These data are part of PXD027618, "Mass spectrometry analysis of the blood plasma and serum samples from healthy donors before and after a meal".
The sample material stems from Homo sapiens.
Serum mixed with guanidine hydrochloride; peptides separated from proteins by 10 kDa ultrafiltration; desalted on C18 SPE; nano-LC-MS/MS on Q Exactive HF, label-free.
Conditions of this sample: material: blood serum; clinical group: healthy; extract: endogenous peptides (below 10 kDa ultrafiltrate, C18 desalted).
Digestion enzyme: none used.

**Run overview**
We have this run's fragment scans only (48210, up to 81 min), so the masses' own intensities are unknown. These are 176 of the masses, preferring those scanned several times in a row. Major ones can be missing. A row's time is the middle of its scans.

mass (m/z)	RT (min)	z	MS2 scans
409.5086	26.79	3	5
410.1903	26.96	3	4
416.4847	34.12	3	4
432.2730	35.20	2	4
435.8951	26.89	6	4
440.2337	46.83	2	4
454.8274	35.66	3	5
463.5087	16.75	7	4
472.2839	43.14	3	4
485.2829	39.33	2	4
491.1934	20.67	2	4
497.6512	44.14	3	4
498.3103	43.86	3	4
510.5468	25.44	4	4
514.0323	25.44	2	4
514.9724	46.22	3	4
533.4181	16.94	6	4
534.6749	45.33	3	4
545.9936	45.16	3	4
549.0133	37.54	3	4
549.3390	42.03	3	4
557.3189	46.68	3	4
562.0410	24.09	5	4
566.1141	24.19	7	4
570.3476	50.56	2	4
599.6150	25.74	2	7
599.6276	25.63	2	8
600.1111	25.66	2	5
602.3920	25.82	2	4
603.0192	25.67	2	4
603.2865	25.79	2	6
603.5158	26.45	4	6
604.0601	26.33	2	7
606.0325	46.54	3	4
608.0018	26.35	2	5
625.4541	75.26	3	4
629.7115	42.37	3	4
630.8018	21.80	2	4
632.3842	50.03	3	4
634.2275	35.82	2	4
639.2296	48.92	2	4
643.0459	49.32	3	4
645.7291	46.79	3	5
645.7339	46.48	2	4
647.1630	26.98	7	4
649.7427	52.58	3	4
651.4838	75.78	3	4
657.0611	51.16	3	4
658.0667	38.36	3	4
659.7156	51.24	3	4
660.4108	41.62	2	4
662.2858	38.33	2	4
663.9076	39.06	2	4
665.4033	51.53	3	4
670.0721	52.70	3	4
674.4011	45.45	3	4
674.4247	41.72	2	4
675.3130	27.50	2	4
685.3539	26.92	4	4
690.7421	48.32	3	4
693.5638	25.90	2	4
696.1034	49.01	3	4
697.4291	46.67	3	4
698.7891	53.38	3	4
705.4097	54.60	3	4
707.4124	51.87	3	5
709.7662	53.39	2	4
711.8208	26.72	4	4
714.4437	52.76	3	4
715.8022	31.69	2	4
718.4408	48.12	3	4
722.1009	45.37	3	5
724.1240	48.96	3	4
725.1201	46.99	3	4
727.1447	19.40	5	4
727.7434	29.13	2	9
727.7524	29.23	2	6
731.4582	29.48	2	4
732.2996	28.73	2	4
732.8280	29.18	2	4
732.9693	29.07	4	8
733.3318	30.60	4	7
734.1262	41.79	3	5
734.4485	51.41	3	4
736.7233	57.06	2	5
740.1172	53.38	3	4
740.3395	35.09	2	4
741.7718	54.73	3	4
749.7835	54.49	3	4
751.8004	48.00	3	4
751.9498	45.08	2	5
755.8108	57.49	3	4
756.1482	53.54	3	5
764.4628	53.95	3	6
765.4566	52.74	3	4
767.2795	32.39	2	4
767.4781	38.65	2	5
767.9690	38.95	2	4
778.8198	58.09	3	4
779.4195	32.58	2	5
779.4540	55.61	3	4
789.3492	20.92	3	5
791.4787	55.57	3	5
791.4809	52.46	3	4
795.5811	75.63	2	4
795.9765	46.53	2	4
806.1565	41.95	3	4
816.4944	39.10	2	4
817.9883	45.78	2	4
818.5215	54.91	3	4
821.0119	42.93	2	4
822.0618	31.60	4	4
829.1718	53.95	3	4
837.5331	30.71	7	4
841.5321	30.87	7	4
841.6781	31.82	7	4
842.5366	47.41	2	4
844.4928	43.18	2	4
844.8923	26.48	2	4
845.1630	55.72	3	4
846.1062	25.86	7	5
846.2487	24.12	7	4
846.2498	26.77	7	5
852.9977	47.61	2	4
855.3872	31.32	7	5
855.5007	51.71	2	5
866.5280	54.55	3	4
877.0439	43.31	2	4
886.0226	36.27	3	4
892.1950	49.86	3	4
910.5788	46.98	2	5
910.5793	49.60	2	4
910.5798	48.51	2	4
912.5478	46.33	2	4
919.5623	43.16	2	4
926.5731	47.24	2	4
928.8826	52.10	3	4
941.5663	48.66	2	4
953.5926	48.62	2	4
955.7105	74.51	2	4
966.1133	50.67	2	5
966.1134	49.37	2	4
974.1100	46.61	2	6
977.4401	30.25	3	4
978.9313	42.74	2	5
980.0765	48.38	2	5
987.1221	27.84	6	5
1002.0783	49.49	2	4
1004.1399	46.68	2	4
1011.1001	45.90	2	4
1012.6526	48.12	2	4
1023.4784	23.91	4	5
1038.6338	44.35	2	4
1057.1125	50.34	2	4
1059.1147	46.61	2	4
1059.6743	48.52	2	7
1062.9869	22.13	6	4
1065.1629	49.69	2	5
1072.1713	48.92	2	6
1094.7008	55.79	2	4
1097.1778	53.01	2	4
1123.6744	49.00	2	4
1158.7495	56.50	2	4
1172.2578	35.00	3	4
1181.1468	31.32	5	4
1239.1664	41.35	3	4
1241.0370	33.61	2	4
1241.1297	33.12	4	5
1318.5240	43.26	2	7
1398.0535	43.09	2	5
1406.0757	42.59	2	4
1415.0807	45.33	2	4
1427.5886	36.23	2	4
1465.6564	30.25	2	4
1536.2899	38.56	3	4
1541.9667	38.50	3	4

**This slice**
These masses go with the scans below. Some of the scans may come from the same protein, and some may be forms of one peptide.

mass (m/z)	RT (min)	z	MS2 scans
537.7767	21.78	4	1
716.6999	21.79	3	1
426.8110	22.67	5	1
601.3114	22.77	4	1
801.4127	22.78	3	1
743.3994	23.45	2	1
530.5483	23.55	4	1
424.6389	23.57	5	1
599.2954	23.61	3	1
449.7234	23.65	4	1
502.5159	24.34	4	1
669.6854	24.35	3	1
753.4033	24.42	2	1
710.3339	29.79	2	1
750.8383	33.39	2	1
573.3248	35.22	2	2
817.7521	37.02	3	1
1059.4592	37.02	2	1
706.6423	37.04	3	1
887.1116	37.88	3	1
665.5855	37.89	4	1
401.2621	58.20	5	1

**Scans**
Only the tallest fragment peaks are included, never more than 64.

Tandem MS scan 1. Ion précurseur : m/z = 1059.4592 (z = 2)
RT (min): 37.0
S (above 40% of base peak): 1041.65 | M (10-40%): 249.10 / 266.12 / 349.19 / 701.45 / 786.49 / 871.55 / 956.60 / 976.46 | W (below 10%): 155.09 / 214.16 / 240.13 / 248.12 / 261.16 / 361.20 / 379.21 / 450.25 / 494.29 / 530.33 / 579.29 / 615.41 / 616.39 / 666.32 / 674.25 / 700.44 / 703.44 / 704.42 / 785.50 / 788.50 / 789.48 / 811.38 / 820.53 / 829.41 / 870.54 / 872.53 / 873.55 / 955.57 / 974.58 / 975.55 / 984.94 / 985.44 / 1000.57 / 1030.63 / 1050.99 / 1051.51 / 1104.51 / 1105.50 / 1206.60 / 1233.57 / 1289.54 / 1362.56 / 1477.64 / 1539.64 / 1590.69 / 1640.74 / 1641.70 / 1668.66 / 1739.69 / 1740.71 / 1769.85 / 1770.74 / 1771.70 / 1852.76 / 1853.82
Peak labels: 349.19: y3 +KAM, 1289.54: y10, 1539.64: y12 +SY, 1668.66: y13 +E, 1739.69: y14 +A, 1852.76: y15 +I, 266.12: b2 +HQ, 379.21: b3 +I, 450.25: b4 +A, 579.29: b5 +E, 666.32: b6 +S, 976.46: b8 +YF, 1104.51: b9 +Q, 1233.57: b10 +E, 1477.64: b12 +ED, 984.94: b16 2+, 248.12: b2-H2O, 249.10: b2-NH3, 361.20: b3-H2O, 811.38: b7-H2O, 985.44: b16 2+ isotope
What it could be:
  HQIAESYFQEEDYEKAM (almost certain, 99%)

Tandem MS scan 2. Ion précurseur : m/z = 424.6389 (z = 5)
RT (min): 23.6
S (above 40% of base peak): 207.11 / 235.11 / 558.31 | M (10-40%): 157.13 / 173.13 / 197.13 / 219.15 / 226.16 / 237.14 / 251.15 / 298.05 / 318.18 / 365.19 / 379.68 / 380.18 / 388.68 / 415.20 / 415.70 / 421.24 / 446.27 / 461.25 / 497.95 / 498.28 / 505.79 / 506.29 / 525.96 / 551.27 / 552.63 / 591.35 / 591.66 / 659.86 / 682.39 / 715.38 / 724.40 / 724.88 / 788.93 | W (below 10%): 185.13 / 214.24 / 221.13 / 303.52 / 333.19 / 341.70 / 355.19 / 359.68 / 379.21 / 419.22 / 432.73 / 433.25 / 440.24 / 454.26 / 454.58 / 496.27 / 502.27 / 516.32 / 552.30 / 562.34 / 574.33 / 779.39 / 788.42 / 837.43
Peak labels: 318.18: y3 +KNG, 446.27: y4 +K, 682.39: y6 +HV, 341.70: y6 2+, 516.32: y9 2+ +HLV, 659.86: y12 2+ +TGE, 440.24: y12 3+, 724.40: y13 2+ +E, 788.42: y14 2+ +K, 525.96: y14 3+, 558.31: y15 3+ +P, 333.19: y6-NH3 2+, 715.38: y13-H2O 2+, 173.13: a2, 788.93: y14 2+ isotope
What it could be:
  ISFVPKETGEHLVHVKKNG (highly likely, 90%)

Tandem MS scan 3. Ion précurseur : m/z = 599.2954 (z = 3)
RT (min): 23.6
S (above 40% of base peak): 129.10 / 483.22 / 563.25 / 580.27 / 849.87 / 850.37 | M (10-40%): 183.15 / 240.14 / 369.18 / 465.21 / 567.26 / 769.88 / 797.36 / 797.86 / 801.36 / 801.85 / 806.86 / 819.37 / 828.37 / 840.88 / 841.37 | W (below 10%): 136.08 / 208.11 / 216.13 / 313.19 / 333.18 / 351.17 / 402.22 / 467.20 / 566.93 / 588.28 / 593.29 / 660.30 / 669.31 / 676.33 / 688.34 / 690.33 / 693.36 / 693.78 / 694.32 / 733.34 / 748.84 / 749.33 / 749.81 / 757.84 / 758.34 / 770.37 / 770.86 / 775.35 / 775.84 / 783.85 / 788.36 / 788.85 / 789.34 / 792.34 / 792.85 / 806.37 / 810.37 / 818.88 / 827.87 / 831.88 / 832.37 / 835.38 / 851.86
Peak labels: 690.33: y5, 402.22: y6 2+ +I, 588.28: y9 2+ +EQD, 688.34: y11 2+ +SL, 769.88: y12 2+ +Y, 240.14: b2-H2O, 733.34: b6-NH3, 593.29: precursor-H2O 3+, 136.08: immonium Y
What it could be:
  EKYSLEQDIREKEE (highly likely, 90%)

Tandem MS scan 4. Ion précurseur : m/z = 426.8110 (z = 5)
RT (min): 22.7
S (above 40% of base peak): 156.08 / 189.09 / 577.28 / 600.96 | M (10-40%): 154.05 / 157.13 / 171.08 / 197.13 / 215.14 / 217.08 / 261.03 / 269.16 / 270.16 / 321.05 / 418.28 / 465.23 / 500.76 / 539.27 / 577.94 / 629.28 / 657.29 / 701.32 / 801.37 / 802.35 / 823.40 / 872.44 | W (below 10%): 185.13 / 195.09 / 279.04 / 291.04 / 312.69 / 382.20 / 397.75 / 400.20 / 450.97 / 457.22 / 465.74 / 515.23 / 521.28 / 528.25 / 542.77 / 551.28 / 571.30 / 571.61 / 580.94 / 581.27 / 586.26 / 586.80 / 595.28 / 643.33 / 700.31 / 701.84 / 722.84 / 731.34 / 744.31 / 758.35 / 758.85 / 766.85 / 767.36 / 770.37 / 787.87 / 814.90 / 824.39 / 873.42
Peak labels: 156.08: y1 +H, 269.16: y2 +I, 400.20: y3 +M, 515.23: y4 +D, 629.28: y5 +N, 700.31: y6 +A, 801.37: y7 +T, 465.23: y8 2+ +K, 382.20: y10 3+ +SK, 577.28: y15 3+, 600.96: y16 3+ +A, 217.08: b2 +SE, 539.27: b15 3+, 528.25: b10-H2O 2+, 189.09: a2, 157.13: int. LA-CO, 185.13: int. LA, 457.22: int. NARD
What it could be:
  SELANARDESKKTANDMIH (almost certain, 99%)

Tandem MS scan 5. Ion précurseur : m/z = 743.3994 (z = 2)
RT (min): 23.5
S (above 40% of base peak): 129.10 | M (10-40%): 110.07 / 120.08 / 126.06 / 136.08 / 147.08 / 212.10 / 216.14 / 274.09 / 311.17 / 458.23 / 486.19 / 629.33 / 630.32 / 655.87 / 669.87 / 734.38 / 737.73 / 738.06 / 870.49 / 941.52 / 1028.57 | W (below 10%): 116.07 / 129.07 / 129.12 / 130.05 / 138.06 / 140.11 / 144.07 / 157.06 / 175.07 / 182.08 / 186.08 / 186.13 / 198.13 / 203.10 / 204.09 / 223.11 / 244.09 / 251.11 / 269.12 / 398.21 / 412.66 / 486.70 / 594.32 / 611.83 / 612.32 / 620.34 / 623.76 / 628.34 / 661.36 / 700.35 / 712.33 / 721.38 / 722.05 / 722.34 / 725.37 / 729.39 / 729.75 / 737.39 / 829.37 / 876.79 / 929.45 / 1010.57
Peak labels: 458.23: y4, 628.34: y11 2+, 629.33: b5, 870.49: b7 +LK, 941.52: b8 +A, 1028.57: b9 +S, 620.34: b11 2+ +PN, 669.87: b12 2+ +V, 130.05: y1-H2O, 1010.57: b9-H2O, 611.83: b11-NH3 2+, 661.36: b12-NH3 2+, 203.10: a2, 734.38: precursor-H2O 2+
What it could be:
  TERLELKASPNVE (almost certain, 99%)

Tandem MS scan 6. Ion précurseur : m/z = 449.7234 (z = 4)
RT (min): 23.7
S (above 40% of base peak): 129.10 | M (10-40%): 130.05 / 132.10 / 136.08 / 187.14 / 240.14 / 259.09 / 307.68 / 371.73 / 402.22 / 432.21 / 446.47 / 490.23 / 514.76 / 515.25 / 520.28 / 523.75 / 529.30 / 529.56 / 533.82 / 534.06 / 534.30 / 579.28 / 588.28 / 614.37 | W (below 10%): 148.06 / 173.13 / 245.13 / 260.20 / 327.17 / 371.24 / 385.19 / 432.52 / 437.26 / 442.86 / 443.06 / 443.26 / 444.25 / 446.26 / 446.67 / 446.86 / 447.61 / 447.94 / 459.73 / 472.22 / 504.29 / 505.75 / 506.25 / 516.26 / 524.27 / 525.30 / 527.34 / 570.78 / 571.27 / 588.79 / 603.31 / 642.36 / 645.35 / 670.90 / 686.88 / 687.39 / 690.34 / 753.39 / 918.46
The same neutral mass as scan 3, at another charge and at about the same time. Recurring here: scan 3's y5, y6 2+ and y9 2+.
Peak labels: 148.06: y1 +E, 690.34: y5, 402.22: y6 2+ +I, 918.46: y7 +D, 459.73: y7 2+, 523.75: y8 2+ +Q, 588.28: y9 2+ +E, 130.05: y1-H2O, 259.09: y2-H2O, 514.76: y8-H2O 2+, 515.25: y8-NH3 2+, 579.28: y9-H2O 2+, 490.23: b4-H2O, 603.31: b5-H2O, 136.08: immonium Y
What it could be:
  EKYSLEQDIREKEE (highly likely, 90%)

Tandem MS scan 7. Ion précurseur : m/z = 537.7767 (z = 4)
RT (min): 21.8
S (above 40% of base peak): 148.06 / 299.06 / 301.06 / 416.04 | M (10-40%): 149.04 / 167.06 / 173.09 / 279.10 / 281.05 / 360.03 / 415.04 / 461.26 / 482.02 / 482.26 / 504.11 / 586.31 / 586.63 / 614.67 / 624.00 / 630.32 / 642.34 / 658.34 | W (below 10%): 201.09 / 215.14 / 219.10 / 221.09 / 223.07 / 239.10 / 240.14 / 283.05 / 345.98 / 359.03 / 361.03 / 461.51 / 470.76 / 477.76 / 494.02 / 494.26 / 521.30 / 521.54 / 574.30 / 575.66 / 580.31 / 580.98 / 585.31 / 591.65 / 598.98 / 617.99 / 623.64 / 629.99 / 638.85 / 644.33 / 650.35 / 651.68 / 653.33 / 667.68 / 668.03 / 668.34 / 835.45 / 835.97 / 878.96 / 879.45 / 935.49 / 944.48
Peak labels: 148.06: y1 +E, 279.10: y2 +M, 653.33: y10 2+, 201.09: b2 +AE, 586.31: b5 +KEK, 878.96: b14 2+, 935.49: b15 2+ +L, 624.00: b15 3+, 667.68: b16 3+ +M, 173.09: a2
What it could be:
  AEKEKEKIEREKEELME (highly likely, 90%)

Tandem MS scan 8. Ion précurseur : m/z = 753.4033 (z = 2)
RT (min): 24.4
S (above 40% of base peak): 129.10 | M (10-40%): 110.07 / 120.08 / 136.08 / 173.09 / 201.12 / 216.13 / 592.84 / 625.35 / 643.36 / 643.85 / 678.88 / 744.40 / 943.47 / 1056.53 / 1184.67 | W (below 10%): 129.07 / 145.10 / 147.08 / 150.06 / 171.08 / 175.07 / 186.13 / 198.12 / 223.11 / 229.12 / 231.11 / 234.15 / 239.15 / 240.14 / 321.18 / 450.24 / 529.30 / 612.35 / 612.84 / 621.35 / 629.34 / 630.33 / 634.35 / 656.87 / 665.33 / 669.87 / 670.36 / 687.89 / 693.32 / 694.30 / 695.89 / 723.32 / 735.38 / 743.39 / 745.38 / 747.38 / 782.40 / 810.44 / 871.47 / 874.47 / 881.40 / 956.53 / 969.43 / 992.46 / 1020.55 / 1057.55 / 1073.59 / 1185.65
Peak labels: 150.06: y1 +M, 450.24: y4 +KTA, 1020.55: y9, 695.89: y12 2+ +LEK, 229.12: b2 +DL, 743.39: b6, 943.47: b8 +AE, 1184.67: b10 +LK, 592.84: b10 2+, 643.36: b11 2+ +T, 678.88: b12 2+ +A, 745.38: y7-H2O, 634.35: b11-H2O 2+, 669.87: b12-H2O 2+, 670.36: b12-NH3 2+, 201.12: a2, 744.40: precursor-H2O 2+
What it could be:
  DLEKTRAELKTAM (almost certain, 99%)

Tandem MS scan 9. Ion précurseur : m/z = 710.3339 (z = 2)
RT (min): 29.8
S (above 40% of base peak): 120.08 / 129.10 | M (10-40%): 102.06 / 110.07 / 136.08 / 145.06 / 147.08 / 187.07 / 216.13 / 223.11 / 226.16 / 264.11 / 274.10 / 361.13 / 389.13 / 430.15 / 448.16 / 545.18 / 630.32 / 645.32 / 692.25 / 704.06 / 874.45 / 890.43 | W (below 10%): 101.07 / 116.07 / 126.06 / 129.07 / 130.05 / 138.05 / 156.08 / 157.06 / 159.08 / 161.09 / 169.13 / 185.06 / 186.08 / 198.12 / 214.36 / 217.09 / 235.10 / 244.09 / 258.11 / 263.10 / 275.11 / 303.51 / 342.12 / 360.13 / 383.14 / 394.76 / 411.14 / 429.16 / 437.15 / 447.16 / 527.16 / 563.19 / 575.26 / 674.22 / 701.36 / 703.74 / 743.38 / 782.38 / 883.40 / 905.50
Peak labels: no assignments
What it could be: not identified

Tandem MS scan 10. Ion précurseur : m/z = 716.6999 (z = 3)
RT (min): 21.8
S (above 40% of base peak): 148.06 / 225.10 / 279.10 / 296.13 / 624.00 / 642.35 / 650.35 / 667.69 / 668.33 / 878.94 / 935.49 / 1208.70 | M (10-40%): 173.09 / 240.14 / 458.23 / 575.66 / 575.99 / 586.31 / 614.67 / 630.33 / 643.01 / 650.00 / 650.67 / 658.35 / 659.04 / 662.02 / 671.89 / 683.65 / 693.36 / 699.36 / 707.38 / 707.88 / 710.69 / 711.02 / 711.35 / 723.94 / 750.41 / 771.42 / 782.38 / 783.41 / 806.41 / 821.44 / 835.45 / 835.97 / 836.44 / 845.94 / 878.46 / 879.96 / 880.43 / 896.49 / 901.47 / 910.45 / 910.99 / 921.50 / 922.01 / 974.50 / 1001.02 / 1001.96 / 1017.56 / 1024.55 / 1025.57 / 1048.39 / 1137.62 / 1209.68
Same neutral mass as scan 7, in a different charge state and at about the same time. Shared peaks include that scan's b5, b15 2+, y1 and y2.
Peak labels: 148.06: y1 +E, 279.10: y2 +M, 845.94: y13 2+, 910.45: y14 2+ +E, 974.50: y15 2+ +K, 458.23: b4, 586.31: b5 +K, 935.49: b15 2+, 1001.02: b16 2+ +M, 173.09: a2, 710.69: precursor-H2O 3+, 711.02: precursor-NH3 3+
What it could be:
  AEKEKEKIEREKEELME (highly likely, 90%)

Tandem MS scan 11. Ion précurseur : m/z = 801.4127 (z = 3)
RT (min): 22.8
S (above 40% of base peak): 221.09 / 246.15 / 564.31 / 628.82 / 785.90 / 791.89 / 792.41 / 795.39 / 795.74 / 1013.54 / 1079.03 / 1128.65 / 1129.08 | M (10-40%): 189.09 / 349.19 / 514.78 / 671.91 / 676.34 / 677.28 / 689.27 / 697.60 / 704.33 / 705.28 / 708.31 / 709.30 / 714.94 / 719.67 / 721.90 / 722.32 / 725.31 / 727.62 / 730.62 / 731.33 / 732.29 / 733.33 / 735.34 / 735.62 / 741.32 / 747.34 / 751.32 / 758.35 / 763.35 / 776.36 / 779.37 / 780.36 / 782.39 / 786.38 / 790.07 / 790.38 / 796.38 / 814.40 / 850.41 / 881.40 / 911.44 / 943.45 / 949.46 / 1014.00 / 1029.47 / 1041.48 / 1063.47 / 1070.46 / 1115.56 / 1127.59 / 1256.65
Peak labels: 246.15: y2 +VQ, 514.78: b9 2+, 564.31: b10 2+ +V, 1256.65: b11 +E, 628.82: b11 2+, 785.90: b13 2+ +WQ, 1013.54: b17 2+, 1079.03: b18 2+ +M, 943.45: y8-NH3, 779.37: y13-NH3 2+, 795.74: precursor-NH3 3+
What it could be:
  ARQKKESEAVEWQQKAQMVQ (highly likely, 90%)

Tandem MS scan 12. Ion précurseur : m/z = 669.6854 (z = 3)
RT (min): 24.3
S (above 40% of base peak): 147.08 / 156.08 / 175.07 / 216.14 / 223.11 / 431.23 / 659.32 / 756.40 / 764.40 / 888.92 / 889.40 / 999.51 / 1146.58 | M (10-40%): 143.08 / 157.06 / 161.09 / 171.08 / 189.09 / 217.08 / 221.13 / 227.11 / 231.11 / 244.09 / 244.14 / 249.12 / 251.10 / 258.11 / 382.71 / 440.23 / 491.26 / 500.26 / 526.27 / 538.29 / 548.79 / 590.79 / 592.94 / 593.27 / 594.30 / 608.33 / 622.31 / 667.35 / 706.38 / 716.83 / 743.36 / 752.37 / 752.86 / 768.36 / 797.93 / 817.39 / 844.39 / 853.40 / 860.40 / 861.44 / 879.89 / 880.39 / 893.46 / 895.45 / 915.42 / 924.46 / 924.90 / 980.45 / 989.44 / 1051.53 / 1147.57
Peak labels: 156.08: y1 +H, 227.11: y2 +A, 667.35: y7, 764.40: y8 +P, 382.71: y8 2+, 861.44: y9 +P, 431.23: y9 2+, 756.40: b8, 999.51: b10 +KD, 500.26: b10 2+, 1146.58: b11 +F, 622.31: b12 2+ +P, 706.38: b14 2+ +PA, 491.26: b10-H2O 2+, 216.14: a3, 538.29: int. PAAAQV
What it could be:
  SGVIARGDKDFPPAAAQVAH (highly likely, 90%)

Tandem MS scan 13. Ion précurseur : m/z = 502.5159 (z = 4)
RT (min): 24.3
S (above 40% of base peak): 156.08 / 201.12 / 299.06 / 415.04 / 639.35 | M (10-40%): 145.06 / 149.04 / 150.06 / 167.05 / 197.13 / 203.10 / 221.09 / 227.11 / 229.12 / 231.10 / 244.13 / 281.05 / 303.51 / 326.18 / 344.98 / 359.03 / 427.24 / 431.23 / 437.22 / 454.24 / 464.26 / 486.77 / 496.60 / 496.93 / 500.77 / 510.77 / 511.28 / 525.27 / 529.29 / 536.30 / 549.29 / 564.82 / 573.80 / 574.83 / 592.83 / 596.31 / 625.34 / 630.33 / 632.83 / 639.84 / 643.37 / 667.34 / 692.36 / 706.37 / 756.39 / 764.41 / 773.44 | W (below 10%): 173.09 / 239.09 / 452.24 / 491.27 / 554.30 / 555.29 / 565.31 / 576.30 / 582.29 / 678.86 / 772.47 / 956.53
The same neutral mass as scan 12, at another charge and at about the same time. Shared peaks include scan 12's b8, b14 2+, y1, y2, y7, y8 and y9 2+.
Peak labels: 156.08: y1 +H, 227.11: y2 +A, 326.18: y3 +V, 454.24: y4 +Q, 525.27: y5 +A, 596.31: y6 +A, 667.34: y7 +A, 764.41: y8 +P, 431.23: y9 2+ +P, 145.06: b2 +SG, 244.13: b3 +V, 756.39: b8, 573.80: b11 2+ +KDF, 706.37: b14 2+ +PPA, 437.22: y4-NH3, 491.27: b10-H2O 2+
What it could be:
  SGVIARGDKDFPPAAAQVAH (almost certain, 99%)

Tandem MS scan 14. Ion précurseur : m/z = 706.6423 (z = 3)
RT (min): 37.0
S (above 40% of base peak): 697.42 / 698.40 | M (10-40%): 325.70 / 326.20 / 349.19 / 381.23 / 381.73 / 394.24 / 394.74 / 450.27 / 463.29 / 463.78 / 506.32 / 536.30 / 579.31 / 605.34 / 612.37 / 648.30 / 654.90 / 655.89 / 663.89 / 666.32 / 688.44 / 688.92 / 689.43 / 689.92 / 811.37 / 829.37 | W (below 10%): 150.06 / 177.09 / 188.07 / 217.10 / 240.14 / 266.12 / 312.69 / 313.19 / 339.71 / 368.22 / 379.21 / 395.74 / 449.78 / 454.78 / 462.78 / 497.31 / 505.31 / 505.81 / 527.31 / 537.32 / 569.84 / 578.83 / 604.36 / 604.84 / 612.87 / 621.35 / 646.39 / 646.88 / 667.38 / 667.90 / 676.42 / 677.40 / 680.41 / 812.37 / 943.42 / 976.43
The same neutral mass as scan 1, in a different charge state and at about the same time. Recurring here: that scan's b2, b3, b6 and y3.
Peak labels: 150.06: y1 +M, 349.19: y3 +KA, 266.12: b2 +HQ, 379.21: b3 +I, 666.32: b6 +AES, 829.37: b7 +Y, 976.43: b8 +F, 648.30: b6-H2O, 811.37: b7-H2O, 812.37: b7-NH3
What it could be:
  HQIAESYFQEEDYEKAM (highly likely, 90%)

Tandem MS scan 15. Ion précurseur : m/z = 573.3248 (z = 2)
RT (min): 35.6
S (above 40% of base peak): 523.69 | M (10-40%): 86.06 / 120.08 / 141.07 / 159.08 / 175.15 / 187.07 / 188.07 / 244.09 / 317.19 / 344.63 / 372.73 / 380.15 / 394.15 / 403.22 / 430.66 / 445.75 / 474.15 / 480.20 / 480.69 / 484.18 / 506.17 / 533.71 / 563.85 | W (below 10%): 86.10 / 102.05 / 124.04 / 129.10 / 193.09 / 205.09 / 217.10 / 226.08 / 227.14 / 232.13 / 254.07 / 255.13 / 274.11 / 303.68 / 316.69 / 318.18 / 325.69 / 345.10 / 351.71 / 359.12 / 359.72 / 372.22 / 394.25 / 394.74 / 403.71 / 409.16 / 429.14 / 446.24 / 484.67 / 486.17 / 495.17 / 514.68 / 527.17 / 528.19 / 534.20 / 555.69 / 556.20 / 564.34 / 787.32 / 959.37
Peak labels: no assignments
What it could be: no peptide assigned

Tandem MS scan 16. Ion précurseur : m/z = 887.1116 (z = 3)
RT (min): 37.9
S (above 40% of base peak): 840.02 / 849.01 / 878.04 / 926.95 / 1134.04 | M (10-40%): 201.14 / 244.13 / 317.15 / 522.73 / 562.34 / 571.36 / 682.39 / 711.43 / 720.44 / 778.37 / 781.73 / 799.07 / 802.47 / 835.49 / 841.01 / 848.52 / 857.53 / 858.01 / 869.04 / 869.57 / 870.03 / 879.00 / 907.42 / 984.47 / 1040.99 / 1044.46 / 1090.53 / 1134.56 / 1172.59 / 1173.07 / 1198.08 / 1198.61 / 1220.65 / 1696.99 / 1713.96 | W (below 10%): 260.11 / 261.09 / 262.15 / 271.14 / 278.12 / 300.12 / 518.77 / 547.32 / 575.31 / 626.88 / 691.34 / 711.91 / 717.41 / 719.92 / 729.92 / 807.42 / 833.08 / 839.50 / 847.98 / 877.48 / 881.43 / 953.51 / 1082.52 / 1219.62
Peak labels: 262.15: y2 +RS, 691.34: y7, 778.37: y8 +S, 907.42: y9 +E, 1044.46: y10 +H, 522.73: y10 2+, 926.95: y17 2+, 984.47: y18 2+ +D, 1090.53: y20 2+ +VI, 807.42: b7, 881.43: precursor-NH3 3+
What it could be:
  YTKSVIDLRPEDVVHESGSLGDRS (highly likely, 90%)

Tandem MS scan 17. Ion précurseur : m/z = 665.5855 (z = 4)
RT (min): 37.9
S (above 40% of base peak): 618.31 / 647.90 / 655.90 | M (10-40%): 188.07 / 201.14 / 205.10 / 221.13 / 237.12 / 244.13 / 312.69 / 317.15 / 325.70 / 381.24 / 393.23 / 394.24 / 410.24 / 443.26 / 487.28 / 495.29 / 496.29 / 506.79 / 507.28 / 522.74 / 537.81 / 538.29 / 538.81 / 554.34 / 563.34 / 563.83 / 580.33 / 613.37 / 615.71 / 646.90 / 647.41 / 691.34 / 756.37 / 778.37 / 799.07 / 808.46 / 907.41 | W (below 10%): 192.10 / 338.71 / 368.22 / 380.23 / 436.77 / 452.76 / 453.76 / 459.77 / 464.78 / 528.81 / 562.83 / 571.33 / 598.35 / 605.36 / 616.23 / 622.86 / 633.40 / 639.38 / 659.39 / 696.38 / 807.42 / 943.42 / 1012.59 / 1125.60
The same neutral mass as scan 16, in a different charge state and at about the same time. Shared peaks include that scan's b7, y7, y8, y9 and y10 2+.
Peak labels: 691.34: y7, 778.37: y8 +S, 907.41: y9 +E, 522.74: y10 2+ +H, 618.31: y17 3+, 756.37: y21 3+, 799.07: y22 3+ +K, 807.42: b7, 538.81: b9 2+ +LR, 237.12: a2
What it could be:
  YTKSVIDLRPEDVVHESGSLGDRS (highly likely, 90%)

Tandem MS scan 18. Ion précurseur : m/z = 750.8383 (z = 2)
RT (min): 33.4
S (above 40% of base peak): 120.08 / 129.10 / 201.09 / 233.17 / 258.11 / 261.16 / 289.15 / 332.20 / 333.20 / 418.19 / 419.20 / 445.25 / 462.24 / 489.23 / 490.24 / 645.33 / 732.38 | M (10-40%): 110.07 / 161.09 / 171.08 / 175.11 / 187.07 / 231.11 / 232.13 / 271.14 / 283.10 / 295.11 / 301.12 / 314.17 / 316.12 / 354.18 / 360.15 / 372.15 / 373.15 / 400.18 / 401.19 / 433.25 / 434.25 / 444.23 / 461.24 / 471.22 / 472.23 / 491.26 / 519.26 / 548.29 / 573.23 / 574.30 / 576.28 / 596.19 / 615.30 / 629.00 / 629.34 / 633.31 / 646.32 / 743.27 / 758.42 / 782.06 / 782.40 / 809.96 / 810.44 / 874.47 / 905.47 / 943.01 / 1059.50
Peak labels: 615.30: y8, 201.09: b2 +AE, 258.11: b3 +G, 372.15: b5 +GG
What it could be:
  AEGGGSAGGGGGAGAGVASGP (about even, 45%)

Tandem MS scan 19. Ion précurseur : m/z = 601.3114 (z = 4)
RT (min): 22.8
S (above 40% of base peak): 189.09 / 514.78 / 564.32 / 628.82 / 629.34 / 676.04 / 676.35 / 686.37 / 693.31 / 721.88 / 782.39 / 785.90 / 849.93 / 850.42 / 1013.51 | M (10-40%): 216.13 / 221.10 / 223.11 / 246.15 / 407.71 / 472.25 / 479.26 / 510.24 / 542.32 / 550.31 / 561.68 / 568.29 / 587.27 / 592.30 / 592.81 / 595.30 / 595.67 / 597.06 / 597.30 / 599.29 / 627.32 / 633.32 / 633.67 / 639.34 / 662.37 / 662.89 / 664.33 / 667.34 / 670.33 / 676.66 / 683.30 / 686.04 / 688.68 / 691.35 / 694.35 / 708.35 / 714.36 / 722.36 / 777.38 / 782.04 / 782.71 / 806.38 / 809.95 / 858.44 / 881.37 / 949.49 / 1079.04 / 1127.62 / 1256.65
Same neutral mass as scan 11, at another charge and at about the same time. The peaks in common include scan 11's b9 2+, b10 2+, b11, b13 2+, b18 2+ and y2.
Peak labels: 246.15: y2 +VQ, 479.26: b8 2+, 514.78: b9 2+ +A, 1127.62: b10 +V, 564.32: b10 2+, 1256.65: b11 +E, 721.88: b12 2+ +W, 785.90: b13 2+ +Q, 849.93: b14 2+ +Q, 949.49: b16 2+ +KA, 633.32: b16 3+, 1013.51: b17 2+ +Q, 1079.04: b18 2+ +M, 714.36: y12-H2O 2+, 777.38: b13-NH3 2+, 597.06: precursor-NH3 4+
What it could be:
  ARQKKESEAVEWQQKAQMVQ (almost certain, 99%)

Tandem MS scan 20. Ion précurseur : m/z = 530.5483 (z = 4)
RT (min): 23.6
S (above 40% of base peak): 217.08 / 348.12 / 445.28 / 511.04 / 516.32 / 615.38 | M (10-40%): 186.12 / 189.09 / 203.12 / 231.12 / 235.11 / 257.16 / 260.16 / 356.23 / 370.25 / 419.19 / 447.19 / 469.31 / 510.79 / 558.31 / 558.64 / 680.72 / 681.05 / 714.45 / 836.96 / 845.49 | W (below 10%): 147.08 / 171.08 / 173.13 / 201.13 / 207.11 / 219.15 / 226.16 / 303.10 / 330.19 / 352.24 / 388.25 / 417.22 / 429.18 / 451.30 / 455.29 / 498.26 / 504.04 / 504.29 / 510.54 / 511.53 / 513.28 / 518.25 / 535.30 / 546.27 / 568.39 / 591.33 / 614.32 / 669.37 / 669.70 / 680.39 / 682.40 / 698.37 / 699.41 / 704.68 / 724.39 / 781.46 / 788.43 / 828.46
The same neutral mass as scan 2, in a different charge state and at about the same time. Recurring here: scan 2's y6, y9 2+, y13 2+, y14 2+ and y15 3+.
Peak labels: 682.40: y6, 781.46: y7 +V, 516.32: y9 2+ +HL, 724.39: y13 2+, 788.43: y14 2+ +K, 836.96: y15 2+ +P, 558.31: y15 3+, 591.33: y16 3+ +V, 669.37: y18 3+ +SF, 201.13: b2 +IS, 558.64: b15 3+, 828.46: b15-H2O 2+, 173.13: a2
What it could be:
  ISFVPKETGEHLVHVKKNG (almost certain, 99%)

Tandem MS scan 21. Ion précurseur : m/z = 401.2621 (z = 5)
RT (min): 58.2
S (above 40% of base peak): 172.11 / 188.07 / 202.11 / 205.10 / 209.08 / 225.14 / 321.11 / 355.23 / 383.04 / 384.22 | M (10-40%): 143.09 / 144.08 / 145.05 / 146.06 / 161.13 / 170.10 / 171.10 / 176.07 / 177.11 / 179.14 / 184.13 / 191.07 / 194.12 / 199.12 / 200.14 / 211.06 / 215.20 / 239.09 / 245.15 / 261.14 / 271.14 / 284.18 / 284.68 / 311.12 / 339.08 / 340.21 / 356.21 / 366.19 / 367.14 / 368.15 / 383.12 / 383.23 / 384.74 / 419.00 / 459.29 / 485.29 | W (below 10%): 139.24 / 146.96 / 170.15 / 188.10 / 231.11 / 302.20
Peak labels: no assignments
What it could be: unassigned

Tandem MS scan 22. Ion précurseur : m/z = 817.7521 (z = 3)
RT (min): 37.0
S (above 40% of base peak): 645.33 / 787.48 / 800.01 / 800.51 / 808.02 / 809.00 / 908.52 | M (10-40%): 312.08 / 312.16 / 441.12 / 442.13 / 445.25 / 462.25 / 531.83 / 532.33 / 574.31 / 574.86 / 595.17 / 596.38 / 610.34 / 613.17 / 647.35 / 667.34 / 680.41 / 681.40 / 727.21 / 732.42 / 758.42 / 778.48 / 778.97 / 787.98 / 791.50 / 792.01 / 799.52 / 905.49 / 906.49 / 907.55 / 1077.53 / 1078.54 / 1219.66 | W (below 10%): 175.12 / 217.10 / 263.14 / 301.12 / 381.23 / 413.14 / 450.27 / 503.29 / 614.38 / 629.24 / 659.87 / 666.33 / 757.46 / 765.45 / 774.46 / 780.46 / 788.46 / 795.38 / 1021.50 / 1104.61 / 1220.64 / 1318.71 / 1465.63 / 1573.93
Peak labels: 680.41: b7, 908.52: b9 +VE, 503.29: b10 2+ +P, 1219.66: b12 +VD, 610.34: b12 2+, 659.87: b13 2+ +V, 381.23: b8-H2O 2+, 758.42: b15-NH3 2+
What it could be:
  VQGPKGLVEPVDVVDNADGTQTVN (about even, 60%)

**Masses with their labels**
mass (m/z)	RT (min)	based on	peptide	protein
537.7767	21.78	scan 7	AEKEKEKIEREKEELME	MSN
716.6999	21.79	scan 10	AEKEKEKIEREKEELME	MSN
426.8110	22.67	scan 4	SELANARDESKKTANDMIH	MSN
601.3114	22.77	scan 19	ARQKKESEAVEWQQKAQMVQ	MSN
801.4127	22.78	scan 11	ARQKKESEAVEWQQKAQMVQ	MSN
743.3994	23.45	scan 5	TERLELKASPNVE	LRBA
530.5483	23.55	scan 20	ISFVPKETGEHLVHVKKNG	FLNA
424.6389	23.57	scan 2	ISFVPKETGEHLVHVKKNG	FLNA
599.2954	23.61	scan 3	EKYSLEQDIREKEE	EPS15L1
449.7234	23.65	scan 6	EKYSLEQDIREKEE	EPS15L1
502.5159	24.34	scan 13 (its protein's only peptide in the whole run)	SGVIARGDKDFPPAAAQVAH	DAP (rests on one peptide)
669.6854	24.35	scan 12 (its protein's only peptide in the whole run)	SGVIARGDKDFPPAAAQVAH	DAP (rests on one peptide)
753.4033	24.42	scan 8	DLEKTRAELKTAM	MSN
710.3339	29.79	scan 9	no label	-
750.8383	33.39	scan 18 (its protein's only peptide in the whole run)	AEGGGSAGGGGGAGAGVASGP (only a guess)	SHANK1, if the peptide is right (rests on one peptide)
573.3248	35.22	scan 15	no label	-
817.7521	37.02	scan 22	VQGPKGLVEPVDVVDNADGTQTVN (uncertain)	FLNA, if the peptide is right
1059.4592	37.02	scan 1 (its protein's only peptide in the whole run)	HQIAESYFQEEDYEKAM	CNST (rests on one peptide)
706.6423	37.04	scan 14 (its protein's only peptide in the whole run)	HQIAESYFQEEDYEKAM	CNST (rests on one peptide)
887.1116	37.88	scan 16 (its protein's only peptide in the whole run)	YTKSVIDLRPEDVVHESGSLGDRS	SYTL4 (rests on one peptide)
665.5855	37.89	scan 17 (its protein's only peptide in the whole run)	YTKSVIDLRPEDVVHESGSLGDRS	SYTL4 (rests on one peptide)
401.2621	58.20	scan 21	no label	-

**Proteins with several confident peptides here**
- Scans 4, 7, 8, 10, 11 and 19: 4 peptides of Moesin (MSN, P26038). These scans cover residues 333-349, 434-453, 455-467 and 527-545 of its 577 residues.